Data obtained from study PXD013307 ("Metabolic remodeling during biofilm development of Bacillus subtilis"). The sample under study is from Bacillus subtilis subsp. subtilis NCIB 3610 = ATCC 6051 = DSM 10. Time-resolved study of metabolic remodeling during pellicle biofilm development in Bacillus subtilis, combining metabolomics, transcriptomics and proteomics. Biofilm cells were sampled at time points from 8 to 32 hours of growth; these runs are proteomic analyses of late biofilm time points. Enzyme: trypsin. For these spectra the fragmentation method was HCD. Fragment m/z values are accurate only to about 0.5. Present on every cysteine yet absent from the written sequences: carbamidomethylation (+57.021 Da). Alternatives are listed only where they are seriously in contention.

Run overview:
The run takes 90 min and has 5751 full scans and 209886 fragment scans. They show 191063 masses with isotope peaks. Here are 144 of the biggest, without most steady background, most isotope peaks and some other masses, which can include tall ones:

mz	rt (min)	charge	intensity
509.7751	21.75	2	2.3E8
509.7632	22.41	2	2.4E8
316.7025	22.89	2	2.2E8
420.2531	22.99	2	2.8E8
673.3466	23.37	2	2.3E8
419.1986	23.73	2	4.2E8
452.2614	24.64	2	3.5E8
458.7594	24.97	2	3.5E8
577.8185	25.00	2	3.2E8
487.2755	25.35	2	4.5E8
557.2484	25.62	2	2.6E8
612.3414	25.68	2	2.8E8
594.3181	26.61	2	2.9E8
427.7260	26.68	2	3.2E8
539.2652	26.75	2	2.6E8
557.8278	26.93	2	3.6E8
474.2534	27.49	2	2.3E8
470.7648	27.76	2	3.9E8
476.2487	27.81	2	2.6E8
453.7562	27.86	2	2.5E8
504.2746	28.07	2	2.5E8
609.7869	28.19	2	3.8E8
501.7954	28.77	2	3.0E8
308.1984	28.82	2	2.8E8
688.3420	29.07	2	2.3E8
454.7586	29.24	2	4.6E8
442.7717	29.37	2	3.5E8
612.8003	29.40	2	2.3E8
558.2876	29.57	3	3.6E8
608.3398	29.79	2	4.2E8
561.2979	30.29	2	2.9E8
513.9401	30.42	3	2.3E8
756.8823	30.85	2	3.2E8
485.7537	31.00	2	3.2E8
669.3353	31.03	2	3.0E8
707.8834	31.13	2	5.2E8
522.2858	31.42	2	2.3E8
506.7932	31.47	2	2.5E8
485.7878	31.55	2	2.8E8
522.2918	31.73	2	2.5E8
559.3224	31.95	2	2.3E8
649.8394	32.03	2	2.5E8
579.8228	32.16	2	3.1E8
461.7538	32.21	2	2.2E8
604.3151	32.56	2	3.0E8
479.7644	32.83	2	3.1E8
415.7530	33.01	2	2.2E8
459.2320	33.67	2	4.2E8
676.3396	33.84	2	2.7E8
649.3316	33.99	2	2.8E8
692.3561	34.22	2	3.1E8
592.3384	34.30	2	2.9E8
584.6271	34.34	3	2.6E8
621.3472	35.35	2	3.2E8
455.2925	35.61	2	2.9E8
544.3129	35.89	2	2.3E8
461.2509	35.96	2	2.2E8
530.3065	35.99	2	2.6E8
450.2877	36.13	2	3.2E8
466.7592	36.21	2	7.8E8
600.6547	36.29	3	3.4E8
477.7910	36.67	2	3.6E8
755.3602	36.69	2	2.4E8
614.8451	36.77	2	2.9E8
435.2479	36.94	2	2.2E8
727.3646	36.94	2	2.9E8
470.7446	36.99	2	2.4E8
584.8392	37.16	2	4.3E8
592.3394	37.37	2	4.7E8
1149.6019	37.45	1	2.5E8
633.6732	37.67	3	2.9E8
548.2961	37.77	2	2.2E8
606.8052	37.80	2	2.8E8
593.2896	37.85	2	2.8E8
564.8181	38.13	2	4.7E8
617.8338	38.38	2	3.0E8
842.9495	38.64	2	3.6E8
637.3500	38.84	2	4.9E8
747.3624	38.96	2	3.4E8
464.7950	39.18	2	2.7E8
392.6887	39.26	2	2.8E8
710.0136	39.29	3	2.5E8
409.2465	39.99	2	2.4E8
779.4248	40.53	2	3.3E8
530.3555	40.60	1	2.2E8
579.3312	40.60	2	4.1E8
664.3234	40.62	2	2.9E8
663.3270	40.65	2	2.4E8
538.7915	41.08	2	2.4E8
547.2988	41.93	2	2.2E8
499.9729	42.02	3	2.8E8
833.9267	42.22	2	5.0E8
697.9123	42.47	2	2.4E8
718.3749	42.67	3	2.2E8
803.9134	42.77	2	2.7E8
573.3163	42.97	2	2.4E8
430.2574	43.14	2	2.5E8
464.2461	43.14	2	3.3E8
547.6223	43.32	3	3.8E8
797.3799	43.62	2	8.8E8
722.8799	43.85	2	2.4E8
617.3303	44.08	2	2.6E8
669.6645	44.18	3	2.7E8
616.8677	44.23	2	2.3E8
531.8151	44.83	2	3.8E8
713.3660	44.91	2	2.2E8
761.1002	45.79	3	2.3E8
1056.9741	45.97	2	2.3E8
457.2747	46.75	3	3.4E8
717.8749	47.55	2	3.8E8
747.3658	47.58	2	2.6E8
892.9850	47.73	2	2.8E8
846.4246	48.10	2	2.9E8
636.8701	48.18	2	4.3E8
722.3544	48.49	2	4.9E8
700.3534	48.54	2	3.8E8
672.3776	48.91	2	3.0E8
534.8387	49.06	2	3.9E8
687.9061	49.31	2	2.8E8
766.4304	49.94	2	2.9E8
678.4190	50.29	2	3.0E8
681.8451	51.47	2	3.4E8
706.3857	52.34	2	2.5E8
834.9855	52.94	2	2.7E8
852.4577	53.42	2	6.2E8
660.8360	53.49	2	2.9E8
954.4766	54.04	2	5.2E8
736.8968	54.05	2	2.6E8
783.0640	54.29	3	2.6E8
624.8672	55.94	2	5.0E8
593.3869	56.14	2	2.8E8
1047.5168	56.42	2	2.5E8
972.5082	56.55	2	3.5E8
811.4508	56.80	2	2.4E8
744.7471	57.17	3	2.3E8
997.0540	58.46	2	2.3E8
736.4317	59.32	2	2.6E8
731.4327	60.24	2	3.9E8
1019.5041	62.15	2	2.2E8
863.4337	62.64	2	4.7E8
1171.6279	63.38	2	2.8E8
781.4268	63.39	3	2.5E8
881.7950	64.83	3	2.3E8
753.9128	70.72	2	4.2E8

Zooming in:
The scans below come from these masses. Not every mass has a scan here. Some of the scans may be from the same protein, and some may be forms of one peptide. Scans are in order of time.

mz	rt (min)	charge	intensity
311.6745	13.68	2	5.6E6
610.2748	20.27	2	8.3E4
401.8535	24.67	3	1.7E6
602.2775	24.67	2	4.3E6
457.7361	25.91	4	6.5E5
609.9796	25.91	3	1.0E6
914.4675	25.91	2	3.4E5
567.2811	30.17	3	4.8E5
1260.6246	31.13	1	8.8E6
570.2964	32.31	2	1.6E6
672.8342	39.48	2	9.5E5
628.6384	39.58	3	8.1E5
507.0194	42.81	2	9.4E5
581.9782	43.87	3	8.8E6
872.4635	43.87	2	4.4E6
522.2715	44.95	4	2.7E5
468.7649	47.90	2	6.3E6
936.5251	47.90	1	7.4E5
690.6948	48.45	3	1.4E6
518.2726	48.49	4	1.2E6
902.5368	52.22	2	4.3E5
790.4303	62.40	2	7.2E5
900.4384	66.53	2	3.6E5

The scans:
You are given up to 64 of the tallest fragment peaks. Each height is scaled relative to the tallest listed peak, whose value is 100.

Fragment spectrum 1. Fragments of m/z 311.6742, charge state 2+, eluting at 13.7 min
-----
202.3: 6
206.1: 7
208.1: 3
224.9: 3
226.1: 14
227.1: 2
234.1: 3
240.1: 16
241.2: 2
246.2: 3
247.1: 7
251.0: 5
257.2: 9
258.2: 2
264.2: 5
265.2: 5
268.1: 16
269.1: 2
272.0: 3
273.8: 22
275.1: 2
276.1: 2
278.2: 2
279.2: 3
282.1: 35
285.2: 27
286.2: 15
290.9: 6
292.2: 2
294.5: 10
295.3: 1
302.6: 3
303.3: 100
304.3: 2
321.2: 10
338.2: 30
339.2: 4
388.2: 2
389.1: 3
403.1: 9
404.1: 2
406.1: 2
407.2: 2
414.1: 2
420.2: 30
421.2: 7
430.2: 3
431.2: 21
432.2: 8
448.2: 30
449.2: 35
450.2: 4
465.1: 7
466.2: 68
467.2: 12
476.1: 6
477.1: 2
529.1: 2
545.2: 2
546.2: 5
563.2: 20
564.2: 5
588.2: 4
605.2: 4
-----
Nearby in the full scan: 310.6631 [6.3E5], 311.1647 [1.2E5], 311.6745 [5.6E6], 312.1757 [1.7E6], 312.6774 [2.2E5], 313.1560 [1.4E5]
Fragment assignments: no ion series assigned
Assignment: not identified

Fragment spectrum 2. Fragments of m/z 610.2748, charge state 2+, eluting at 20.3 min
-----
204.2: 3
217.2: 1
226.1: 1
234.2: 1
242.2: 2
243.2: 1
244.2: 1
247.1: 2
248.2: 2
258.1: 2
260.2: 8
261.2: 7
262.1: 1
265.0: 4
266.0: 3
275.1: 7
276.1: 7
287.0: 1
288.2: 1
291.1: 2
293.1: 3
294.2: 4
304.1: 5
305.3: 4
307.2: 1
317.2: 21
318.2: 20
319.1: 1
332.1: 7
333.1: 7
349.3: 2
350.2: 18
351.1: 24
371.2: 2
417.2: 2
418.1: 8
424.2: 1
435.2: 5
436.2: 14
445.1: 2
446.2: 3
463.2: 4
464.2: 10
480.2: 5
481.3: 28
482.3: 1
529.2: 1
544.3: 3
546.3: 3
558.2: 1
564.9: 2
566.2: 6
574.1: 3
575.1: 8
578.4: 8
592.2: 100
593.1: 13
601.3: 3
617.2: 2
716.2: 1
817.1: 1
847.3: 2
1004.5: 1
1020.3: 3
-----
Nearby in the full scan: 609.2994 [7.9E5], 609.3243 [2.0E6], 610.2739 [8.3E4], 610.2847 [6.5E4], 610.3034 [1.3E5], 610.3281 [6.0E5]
Fragment assignments: y2 at 204.2, y3 at 291.1, b2 at 304.1, b4 at 566.2, y4-H2O at 436.2, p-H2O++ at 601.3
Assignment: M(+15.99)RFDEAYSGK - 0.90
Protein: Agmatinase (speB, P70999)

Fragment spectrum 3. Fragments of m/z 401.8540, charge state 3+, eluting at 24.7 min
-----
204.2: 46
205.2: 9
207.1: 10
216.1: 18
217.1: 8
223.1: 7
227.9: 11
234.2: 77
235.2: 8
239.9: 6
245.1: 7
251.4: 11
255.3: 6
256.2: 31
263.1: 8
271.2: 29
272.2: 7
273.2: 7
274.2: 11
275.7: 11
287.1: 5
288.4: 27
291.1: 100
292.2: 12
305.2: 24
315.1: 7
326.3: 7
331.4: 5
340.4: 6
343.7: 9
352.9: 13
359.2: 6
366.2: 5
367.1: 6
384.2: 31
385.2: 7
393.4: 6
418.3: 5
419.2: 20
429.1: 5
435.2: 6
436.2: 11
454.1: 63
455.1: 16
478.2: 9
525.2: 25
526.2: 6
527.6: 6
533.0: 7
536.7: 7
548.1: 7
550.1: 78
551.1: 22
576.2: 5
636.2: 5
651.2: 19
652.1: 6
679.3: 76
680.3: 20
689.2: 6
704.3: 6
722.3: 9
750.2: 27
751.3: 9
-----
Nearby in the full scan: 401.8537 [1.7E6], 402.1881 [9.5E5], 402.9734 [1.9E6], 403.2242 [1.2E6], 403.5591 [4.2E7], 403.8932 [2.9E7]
Compared with scan 2, the neutral mass is about 15.99 Da lighter. Shared peaks include that scan's y2 and y3. Shifted by that mass: that scan's b4 to 550.1.
Fragment assignments: y2 at 204.2, y3 at 291.1, y4 at 454.1, y5 at 525.2, y5++ at 263.1, y9++ at 536.7, b3 at 435.2, b4 at 550.1, b4++ at 275.7, b5 at 679.3, b6 at 750.2, y4 isotope at 455.1, y5 isotope at 526.2, b4 isotope at 551.1, b5 isotope at 680.3, b6 isotope at 751.3
Assignment: MRFDEAYSGK - 0.99
Protein: Agmatinase (speB, P70999)

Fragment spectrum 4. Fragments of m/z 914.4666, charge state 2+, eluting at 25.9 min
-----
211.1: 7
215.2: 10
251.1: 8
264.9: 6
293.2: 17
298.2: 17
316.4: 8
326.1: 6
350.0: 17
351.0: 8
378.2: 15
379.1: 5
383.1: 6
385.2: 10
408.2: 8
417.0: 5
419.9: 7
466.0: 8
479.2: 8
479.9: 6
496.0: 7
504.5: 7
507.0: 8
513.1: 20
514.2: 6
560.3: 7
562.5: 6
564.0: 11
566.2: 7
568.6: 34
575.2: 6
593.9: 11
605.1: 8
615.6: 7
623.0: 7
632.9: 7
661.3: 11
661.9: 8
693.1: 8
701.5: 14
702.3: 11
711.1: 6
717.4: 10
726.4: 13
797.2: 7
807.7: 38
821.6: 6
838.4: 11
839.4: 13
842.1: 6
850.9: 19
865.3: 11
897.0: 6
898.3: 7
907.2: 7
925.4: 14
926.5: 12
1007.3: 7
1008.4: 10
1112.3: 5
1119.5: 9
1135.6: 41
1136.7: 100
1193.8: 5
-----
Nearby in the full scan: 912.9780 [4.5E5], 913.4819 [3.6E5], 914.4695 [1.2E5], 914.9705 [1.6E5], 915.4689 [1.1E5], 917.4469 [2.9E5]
Fragment assignments: y4 at 513.1, y6 at 701.5, y7 at 838.4, y8 at 925.4, y10 at 1135.6, y10++ at 568.6, y11++ at 632.9, y12++ at 661.3, y14++ at 807.7, y15++ at 865.3, b2 at 215.2, b3 at 378.2, b4 at 507.0, b5 at 564.0, b6 at 693.1, a3 at 350.0, a4 at 479.2, b3 isotope at 379.1, y4 isotope at 514.2
Assignment: VDYEGEPLSHSTPIRK - 0.99
Protein: Agmatinase (speB, P70999)

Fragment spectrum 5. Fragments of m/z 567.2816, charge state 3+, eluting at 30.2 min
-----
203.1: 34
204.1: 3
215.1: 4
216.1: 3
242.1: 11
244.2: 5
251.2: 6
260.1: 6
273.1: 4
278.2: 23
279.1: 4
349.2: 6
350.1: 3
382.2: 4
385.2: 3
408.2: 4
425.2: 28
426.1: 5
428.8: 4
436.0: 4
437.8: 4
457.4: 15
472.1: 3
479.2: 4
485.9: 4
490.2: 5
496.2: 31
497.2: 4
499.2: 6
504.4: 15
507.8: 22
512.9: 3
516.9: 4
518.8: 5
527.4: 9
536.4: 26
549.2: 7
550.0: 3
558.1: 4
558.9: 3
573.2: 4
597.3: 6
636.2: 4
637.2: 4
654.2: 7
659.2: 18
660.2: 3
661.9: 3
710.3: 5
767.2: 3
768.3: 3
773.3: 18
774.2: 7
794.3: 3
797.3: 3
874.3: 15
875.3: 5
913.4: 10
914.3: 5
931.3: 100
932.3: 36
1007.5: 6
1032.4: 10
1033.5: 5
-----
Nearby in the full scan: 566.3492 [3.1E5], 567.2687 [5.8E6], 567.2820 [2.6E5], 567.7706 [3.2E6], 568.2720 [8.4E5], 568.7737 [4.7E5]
Relative to scan 4, this peptide measures about 128.10 Da lighter. The peaks in common include scan 4's b2. Moved by the same mass: that scan's y4 to 385.2 (y3 here), y6 to 573.2 (y5 here), y7 to 710.3 (y6 here), y8 to 797.3 (y7 here), y10 to 1007.5 (y9 here).
Fragment assignments: y3 at 385.2, y5 at 573.2, y6 at 710.3, y7 at 797.3, y9 at 1007.5, y9++ at 504.4, y11++ at 597.3, y12++ at 661.9, b2 at 215.1, a5 at 536.4, b9++ or y13+++ at 496.2
Assignment: VDYEGEPLSHSTPIR - 0.90
Protein: Agmatinase (speB, P70999)

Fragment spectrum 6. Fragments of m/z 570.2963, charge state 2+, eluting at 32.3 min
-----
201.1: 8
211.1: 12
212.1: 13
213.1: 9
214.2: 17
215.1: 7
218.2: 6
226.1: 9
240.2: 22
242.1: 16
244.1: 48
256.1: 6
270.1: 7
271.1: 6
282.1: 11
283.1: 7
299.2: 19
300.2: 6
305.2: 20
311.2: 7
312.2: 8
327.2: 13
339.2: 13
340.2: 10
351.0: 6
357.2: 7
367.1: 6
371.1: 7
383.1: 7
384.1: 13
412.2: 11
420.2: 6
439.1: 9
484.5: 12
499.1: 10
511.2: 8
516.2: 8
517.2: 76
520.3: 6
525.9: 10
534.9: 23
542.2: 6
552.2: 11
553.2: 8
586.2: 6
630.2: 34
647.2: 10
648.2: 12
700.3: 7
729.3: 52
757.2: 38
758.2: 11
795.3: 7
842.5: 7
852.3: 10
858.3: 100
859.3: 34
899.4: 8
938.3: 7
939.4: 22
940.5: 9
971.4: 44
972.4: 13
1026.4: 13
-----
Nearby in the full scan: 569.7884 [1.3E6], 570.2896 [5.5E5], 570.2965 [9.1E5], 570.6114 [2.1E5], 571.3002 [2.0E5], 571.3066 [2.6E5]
Fragment assignments: y3 at 439.1, y4 at 586.2, y5 at 700.3, y6 at 757.2, y7 at 858.3, y8 at 971.4, y9++ at 534.9, b3 at 282.1, b4 at 383.1, y6 isotope at 758.2, y7 isotope at 859.3, y8 isotope at 972.4
Assignment: APITGNFTYR - 0.99
Protein: Expansin-YoaJ (yoaJ, O34918)

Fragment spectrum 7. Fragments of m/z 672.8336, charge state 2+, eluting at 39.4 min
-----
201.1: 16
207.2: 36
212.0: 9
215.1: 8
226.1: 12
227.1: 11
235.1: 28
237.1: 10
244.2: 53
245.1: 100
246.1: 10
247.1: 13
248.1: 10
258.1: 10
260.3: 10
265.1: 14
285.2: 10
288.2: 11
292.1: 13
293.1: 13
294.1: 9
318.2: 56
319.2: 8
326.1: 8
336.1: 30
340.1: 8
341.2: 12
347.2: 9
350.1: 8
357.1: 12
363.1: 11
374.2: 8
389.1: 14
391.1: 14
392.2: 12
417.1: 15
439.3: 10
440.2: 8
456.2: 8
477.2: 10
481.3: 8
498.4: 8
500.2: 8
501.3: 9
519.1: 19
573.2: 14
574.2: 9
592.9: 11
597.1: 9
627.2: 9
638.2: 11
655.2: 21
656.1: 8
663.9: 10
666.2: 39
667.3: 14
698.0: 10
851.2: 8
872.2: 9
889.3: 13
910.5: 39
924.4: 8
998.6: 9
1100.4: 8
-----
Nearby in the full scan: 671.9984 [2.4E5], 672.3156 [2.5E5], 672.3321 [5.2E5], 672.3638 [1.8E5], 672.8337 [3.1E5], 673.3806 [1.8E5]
Fragment assignments: y2 at 245.1, y3 at 392.2, y8 at 910.5, y8++ at 456.2, b2 at 235.1, b3 at 336.1, b10 at 1100.4, y3-H2O at 374.2, b3-H2O at 318.2, b4-H2O at 417.1, a2 at 207.2, p-H2O++ at 663.9
Assignment: AYTVPGHVQFPE - 0.90
Protein: Expansin-YoaJ (yoaJ, O34918)

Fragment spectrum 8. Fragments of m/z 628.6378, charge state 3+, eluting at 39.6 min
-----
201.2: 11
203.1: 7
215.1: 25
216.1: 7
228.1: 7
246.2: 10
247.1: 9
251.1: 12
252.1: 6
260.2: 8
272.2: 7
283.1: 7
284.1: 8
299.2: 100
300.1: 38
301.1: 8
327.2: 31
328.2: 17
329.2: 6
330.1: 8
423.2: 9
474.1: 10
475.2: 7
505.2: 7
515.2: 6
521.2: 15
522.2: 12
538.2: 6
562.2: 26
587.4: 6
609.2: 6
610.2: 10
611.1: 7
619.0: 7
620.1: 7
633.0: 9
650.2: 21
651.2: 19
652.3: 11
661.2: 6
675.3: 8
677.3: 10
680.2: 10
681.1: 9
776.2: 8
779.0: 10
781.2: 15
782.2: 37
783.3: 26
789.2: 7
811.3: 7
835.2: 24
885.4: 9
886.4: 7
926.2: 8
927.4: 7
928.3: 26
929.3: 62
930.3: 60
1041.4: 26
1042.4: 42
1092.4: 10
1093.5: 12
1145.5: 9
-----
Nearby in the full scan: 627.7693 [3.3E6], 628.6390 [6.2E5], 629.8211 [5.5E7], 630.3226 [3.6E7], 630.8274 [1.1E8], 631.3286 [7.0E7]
Fragment assignments: y2 at 260.2, y5 at 505.2, y6 at 562.2, y7 at 675.3, b5 at 661.2, y3-NH3 at 330.1
Assignment: MDYNHFVSTNLGTGSLK - 0.90
Protein: Expansin-YoaJ (yoaJ, O34918)

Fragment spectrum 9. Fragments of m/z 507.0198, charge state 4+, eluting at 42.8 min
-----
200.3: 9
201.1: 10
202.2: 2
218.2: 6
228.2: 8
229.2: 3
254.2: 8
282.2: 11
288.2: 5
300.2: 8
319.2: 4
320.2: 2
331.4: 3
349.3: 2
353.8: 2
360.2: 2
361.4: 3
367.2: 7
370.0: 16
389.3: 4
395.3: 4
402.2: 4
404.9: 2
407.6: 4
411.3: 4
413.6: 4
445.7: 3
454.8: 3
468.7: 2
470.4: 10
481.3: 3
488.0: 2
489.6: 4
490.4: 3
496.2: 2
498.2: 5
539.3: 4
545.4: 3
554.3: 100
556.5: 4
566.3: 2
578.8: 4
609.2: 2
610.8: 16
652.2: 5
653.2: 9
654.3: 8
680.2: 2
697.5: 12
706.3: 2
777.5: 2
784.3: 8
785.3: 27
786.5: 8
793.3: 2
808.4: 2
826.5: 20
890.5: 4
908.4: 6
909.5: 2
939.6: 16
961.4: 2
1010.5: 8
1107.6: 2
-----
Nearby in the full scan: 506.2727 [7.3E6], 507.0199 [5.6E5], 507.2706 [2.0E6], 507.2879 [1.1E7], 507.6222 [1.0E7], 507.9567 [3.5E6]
Fragment assignments: no ion series assigned
Assignment: no reliable match

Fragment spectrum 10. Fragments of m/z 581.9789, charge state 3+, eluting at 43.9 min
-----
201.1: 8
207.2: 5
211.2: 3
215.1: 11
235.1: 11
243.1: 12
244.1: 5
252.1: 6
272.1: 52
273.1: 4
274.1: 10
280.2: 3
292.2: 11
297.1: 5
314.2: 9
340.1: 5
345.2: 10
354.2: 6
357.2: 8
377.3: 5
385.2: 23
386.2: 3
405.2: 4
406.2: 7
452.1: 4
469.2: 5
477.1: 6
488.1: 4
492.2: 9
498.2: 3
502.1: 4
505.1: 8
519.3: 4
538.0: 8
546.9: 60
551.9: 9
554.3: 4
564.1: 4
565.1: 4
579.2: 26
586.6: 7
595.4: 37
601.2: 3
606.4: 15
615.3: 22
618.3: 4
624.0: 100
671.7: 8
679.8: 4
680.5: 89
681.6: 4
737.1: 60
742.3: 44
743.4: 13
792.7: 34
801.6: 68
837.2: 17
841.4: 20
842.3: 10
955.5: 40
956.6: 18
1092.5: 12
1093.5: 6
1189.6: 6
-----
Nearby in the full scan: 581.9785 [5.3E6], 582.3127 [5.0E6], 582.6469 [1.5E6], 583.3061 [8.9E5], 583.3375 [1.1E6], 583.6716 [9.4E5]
Fragment assignments: y3 at 345.2, y4 at 492.2, y5 at 579.2, y6 at 742.3, y7 at 841.4, y8 at 955.5, y9 at 1092.5, y9++ at 546.9, y10 at 1189.6, y10++ at 595.4, y11++ at 624.0, y12++ at 680.5, y13++ at 737.1, y14++ at 801.6, y15++ at 837.2, b3 at 272.1, b4 at 385.2, b5 at 498.2, b9++ at 452.1, y8-H2O++ at 469.2, a4 at 357.2, y6 isotope at 743.4, y7 isotope at 842.3, y8 isotope at 956.6, y9 isotope at 1093.5
Assignment: AAELIGPHNVYSFGIR - 0.99
Protein: Agmatinase (speB, P70999)

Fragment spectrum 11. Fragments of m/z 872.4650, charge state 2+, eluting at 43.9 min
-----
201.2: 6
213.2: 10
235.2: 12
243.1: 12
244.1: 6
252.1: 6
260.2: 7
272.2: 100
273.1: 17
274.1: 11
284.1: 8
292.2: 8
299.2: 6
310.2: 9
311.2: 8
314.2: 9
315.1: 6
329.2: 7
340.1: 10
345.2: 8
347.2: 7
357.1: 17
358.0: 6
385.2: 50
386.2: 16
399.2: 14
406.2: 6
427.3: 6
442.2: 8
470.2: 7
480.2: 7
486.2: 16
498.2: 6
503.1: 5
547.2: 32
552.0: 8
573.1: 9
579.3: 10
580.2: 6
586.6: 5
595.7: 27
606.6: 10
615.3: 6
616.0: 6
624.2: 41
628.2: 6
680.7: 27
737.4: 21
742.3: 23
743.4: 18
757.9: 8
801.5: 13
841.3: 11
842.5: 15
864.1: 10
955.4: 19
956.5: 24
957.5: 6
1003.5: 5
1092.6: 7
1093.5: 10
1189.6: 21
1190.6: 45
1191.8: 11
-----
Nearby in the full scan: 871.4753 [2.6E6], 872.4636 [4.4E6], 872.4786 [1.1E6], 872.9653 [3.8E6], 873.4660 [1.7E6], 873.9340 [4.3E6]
The same neutral mass as scan 10, at another charge and at about the same time. The peaks in common include that scan's y6, y7, y8, y9, y9++, y10, y11++ and y14++.
Fragment assignments: y3 at 345.2, y5 at 579.3, y6 at 742.3, y7 at 841.3, y8 at 955.4, y9 at 1092.6, y9++ at 547.2, y10 at 1189.6, y11++ at 624.2, y14++ at 801.5, b3 at 272.2, b4 at 385.2, b5 at 498.2, b5-H2O at 480.2, a4 at 357.1, a5 at 470.2, b4 isotope at 386.2
Assignment: AAELIGPHNVYSFGIR - 0.99
Protein: Agmatinase (speB, P70999)

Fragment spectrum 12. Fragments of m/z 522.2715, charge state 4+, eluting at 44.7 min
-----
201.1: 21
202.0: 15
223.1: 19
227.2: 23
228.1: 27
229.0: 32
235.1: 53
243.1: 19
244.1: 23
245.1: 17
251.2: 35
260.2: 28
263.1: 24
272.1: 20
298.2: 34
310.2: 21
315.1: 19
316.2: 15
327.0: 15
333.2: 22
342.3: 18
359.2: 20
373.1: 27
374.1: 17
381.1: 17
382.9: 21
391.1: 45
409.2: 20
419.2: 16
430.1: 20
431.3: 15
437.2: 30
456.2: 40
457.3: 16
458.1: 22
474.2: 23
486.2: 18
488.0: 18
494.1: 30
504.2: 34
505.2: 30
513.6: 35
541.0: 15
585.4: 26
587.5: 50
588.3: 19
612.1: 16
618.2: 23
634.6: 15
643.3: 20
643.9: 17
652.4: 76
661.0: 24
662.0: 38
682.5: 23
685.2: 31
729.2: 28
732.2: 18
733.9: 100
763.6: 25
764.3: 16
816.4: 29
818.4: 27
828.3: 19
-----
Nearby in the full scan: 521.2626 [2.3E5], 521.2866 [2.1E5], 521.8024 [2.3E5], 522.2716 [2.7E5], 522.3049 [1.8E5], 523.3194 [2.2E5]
Fragment assignments: y2 at 260.2, y3 at 359.2, y4 at 456.2, y6 at 729.2, y7 at 828.3, y14++ at 763.6, b3 at 333.2, b4 at 430.1, b6 at 618.2, y2-NH3 at 243.1, b3-H2O at 315.1, y4 isotope at 457.3
Assignment: GKFPMGM(+15.99)GGEHLVSWPVIK - 0.85; alternatively GKFPM(+15.99)GMGGEHLVSWPVIK - 0.10
Same sequence; the site is what is uncertain.
Protein: Agmatinase (speB, P70999)

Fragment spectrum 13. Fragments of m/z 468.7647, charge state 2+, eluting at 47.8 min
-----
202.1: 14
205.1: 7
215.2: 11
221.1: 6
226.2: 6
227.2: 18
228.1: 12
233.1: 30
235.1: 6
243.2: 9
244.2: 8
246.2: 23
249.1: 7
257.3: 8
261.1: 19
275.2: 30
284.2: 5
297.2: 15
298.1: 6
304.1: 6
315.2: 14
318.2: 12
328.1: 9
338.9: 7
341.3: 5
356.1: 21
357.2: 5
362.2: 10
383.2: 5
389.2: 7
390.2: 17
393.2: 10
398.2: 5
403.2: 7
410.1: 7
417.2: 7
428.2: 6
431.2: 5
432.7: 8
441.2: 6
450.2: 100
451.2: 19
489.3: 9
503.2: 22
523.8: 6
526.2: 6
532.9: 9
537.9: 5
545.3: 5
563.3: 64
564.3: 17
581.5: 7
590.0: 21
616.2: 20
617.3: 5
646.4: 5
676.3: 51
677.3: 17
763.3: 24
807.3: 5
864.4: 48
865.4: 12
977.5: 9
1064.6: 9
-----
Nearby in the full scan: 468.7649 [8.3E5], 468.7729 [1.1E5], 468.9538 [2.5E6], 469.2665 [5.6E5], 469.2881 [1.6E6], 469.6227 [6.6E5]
Fragment assignments: y2 at 246.2, y3 at 393.2, y4 at 450.2, y5 at 563.3, y6 at 676.3, b2 at 261.1, y5-H2O at 545.3, b2-H2O at 243.2, b3-H2O at 356.1, b5-H2O at 526.2, a2 at 233.1, b3-H2O isotope at 357.2, y4 isotope at 451.2, y5 isotope at 564.3, y6 isotope at 677.3
Assignment: EMLLGFVK - 0.99
Protein: Agmatinase (speB, P70999)

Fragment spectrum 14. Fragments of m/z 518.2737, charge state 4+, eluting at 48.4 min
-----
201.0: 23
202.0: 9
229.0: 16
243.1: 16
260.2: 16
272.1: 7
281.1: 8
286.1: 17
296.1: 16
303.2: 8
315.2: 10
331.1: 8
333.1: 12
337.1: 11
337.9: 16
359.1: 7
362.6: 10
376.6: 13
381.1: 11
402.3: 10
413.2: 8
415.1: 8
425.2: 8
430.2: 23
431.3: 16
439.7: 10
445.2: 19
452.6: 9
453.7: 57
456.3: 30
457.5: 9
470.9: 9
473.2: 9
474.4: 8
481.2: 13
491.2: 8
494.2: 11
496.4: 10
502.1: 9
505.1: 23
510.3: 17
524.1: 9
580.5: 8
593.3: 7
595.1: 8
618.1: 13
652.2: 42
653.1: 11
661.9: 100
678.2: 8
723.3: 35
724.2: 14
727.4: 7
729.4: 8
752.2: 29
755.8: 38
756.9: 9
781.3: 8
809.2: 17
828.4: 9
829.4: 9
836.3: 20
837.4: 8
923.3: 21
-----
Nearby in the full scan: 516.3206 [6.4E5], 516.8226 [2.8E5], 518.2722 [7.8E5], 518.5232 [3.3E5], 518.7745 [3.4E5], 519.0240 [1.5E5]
Relative to scan 12, the neutral mass is about 15.99 Da lighter. Shared peaks include that scan's b3, b4, b6, y2, y3, y4, y6 and y7. Moved by the same mass, divided by the ion's charge: scan 12's y14++ to 755.8.
Fragment assignments: y2 at 260.2, y3 at 359.1, y4 at 456.3, y6 at 729.4, y7 at 828.4, y13++ at 727.4, y14++ at 755.8, b3 at 333.1, b4 at 430.2, b5++ at 281.1, b6 at 618.1, y2-NH3 at 243.1, b3-H2O at 315.2, b4-NH3 at 413.2, y4 isotope at 457.5
Assignment: GKFPMGMGGEHLVSWPVIK - 0.99
Protein: Agmatinase (speB, P70999)

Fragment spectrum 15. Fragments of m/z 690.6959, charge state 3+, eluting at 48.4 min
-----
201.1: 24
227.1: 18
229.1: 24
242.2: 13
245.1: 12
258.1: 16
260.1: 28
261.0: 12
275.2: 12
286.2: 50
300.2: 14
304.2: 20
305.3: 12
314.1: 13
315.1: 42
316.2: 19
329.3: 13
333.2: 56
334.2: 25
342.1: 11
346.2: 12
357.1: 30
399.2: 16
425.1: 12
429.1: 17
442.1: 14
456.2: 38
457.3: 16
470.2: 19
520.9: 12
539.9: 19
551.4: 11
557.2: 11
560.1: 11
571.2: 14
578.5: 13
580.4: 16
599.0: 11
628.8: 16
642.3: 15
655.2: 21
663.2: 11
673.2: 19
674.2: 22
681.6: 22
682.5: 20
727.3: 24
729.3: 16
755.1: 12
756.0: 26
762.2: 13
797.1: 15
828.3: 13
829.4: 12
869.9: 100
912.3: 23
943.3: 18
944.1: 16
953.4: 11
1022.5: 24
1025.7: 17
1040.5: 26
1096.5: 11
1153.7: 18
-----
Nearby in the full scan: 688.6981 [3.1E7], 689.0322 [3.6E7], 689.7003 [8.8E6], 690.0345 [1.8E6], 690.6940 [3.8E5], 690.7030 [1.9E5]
The same neutral mass as scan 14, in a different charge state and at about the same time. Shared peaks include that scan's b3, y2, y4, y6, y7 and y13++.
Fragment assignments: y2 at 260.1, y4 at 456.2, y5 at 642.3, y6 at 729.3, y7 at 828.3, y9++ at 539.9, y13++ at 727.3, y16++ at 869.9, y17++ at 943.3, b3 at 333.2, y2-H2O at 242.2, y3-NH3 at 342.1, b3-H2O at 315.1
Assignment: GKFPMGMGGEHLVSWPVIK - 0.99
Protein: Agmatinase (speB, P70999)

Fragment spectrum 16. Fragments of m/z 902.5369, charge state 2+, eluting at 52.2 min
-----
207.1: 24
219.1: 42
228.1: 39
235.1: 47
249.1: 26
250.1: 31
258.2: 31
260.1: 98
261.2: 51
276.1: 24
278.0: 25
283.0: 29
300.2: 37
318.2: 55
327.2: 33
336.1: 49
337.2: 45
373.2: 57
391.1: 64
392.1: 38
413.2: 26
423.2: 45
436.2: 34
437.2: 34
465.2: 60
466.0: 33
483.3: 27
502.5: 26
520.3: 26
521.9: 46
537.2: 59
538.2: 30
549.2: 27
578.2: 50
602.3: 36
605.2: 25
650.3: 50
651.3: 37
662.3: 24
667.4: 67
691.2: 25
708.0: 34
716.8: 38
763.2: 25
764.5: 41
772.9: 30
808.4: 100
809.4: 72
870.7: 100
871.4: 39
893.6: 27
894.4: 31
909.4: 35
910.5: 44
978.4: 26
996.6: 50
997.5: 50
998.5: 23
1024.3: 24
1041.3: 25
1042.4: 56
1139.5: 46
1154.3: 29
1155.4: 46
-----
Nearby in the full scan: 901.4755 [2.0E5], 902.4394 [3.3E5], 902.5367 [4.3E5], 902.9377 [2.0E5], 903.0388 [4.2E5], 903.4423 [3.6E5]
Fragment assignments: no ion series assigned
Assignment: unidentified

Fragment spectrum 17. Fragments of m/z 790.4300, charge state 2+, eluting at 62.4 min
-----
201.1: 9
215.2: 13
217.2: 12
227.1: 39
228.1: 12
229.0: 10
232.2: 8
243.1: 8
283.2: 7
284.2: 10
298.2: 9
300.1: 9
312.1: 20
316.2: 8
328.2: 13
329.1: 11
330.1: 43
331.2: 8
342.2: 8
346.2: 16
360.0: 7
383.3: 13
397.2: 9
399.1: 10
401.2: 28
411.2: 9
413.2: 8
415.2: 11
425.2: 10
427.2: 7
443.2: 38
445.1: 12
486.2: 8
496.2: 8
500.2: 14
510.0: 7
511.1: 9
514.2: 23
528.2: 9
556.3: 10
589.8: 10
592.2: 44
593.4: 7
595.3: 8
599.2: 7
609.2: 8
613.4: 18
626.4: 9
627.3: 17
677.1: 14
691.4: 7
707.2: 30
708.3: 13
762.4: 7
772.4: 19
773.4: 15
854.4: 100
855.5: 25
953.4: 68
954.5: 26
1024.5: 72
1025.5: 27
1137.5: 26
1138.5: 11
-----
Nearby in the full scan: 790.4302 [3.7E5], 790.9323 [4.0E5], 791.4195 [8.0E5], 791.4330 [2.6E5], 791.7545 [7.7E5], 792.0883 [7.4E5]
Fragment assignments: y2 at 232.2, y3 at 346.2, y4 at 445.1, y5 at 592.2, y6 at 707.2, y7 at 854.4, y8 at 953.4, y9 at 1024.5, y10 at 1137.5, b2 at 227.1, b3 at 328.2, b4 at 443.2, b5 at 556.3, b6 at 627.3, y4-H2O at 427.2, b4-H2O at 425.2, b6-H2O at 609.2, a3 at 300.1, a4 at 415.2, a5 at 528.2, a6 at 599.2, y5 isotope at 593.4, y6 isotope at 708.3, y7 isotope at 855.5, y8 isotope at 954.5, y9 isotope at 1025.5, y10 isotope at 1138.5
Assignment: LITDLAVFDFVNGR - 0.99
Protein: Probable succinyl-CoA:3-ketoacid coenzyme A transferase subunit B (scoB, P42316)

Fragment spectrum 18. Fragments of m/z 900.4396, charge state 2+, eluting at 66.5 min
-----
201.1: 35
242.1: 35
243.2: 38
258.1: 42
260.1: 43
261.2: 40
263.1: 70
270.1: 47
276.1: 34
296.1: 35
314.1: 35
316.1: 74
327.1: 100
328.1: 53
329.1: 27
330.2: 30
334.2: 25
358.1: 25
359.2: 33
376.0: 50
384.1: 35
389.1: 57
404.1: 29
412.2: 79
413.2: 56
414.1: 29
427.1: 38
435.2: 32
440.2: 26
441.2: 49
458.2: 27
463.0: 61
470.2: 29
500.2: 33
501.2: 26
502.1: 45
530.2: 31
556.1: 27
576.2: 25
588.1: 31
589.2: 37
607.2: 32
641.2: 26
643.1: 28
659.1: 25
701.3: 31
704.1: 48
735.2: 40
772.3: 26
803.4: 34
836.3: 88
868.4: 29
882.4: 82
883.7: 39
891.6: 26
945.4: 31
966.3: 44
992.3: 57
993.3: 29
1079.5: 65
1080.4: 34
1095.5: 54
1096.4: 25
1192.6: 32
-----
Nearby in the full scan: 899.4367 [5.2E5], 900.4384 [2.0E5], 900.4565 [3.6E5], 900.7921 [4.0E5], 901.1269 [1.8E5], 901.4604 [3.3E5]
Fragment assignments: y2 at 276.1, y3 at 389.1, y4 at 502.1, y5 at 589.2, y6 at 704.1, y7 at 803.4, y8 at 966.3, y9 at 1095.5, b3 at 316.1, b4 at 463.0, b5 at 576.2, p-H2O++ at 891.6
Assignment: SLDM(+15.99)IEEYVDSILEK - 0.99
Protein: Agmatinase (speB, P70999)

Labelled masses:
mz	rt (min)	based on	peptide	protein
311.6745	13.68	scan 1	no label	-
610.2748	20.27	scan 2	M(+15.99)RFDEAYSGK	speB
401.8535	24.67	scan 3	MRFDEAYSGK	speB
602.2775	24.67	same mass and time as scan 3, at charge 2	MRFDEAYSGK	speB
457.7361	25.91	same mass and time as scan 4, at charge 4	VDYEGEPLSHSTPIRK	speB
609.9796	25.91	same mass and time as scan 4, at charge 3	VDYEGEPLSHSTPIRK	speB
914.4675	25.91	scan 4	VDYEGEPLSHSTPIRK	speB
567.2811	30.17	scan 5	VDYEGEPLSHSTPIR	speB
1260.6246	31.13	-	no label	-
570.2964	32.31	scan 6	APITGNFTYR	yoaJ
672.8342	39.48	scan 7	AYTVPGHVQFPE	yoaJ
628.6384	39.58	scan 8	MDYNHFVSTNLGTGSLK	yoaJ
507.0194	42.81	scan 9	no label	-
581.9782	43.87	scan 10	AAELIGPHNVYSFGIR	speB
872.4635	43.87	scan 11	AAELIGPHNVYSFGIR	speB
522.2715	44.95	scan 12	GKFPMGM(+15.99)GGEHLVSWPVIK (site uncertain)	speB
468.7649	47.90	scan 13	EMLLGFVK	speB
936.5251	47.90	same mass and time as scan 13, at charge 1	EMLLGFVK	speB
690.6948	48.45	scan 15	GKFPMGMGGEHLVSWPVIK	speB
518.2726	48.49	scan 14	GKFPMGMGGEHLVSWPVIK	speB
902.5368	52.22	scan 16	no label	-
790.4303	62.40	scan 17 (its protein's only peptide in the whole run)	LITDLAVFDFVNGR	scoB (rests on one peptide)
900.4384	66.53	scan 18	SLDM(+15.99)IEEYVDSILEK	speB

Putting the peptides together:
- Scans 2, 3, 4, 5, 10, 11, 12, 13, 14, 15 and 18: 7 peptides of Agmatinase (speB, P70999). These scans cover residues 1-10, 87-120, 142-173 and 283-290 of its 290 residues.
- Scans 6, 7 and 8: 3 peptides of Expansin-YoaJ (yoaJ, O34918). These scans cover residues 132-141, 179-195 and 221-232 of its 232 residues.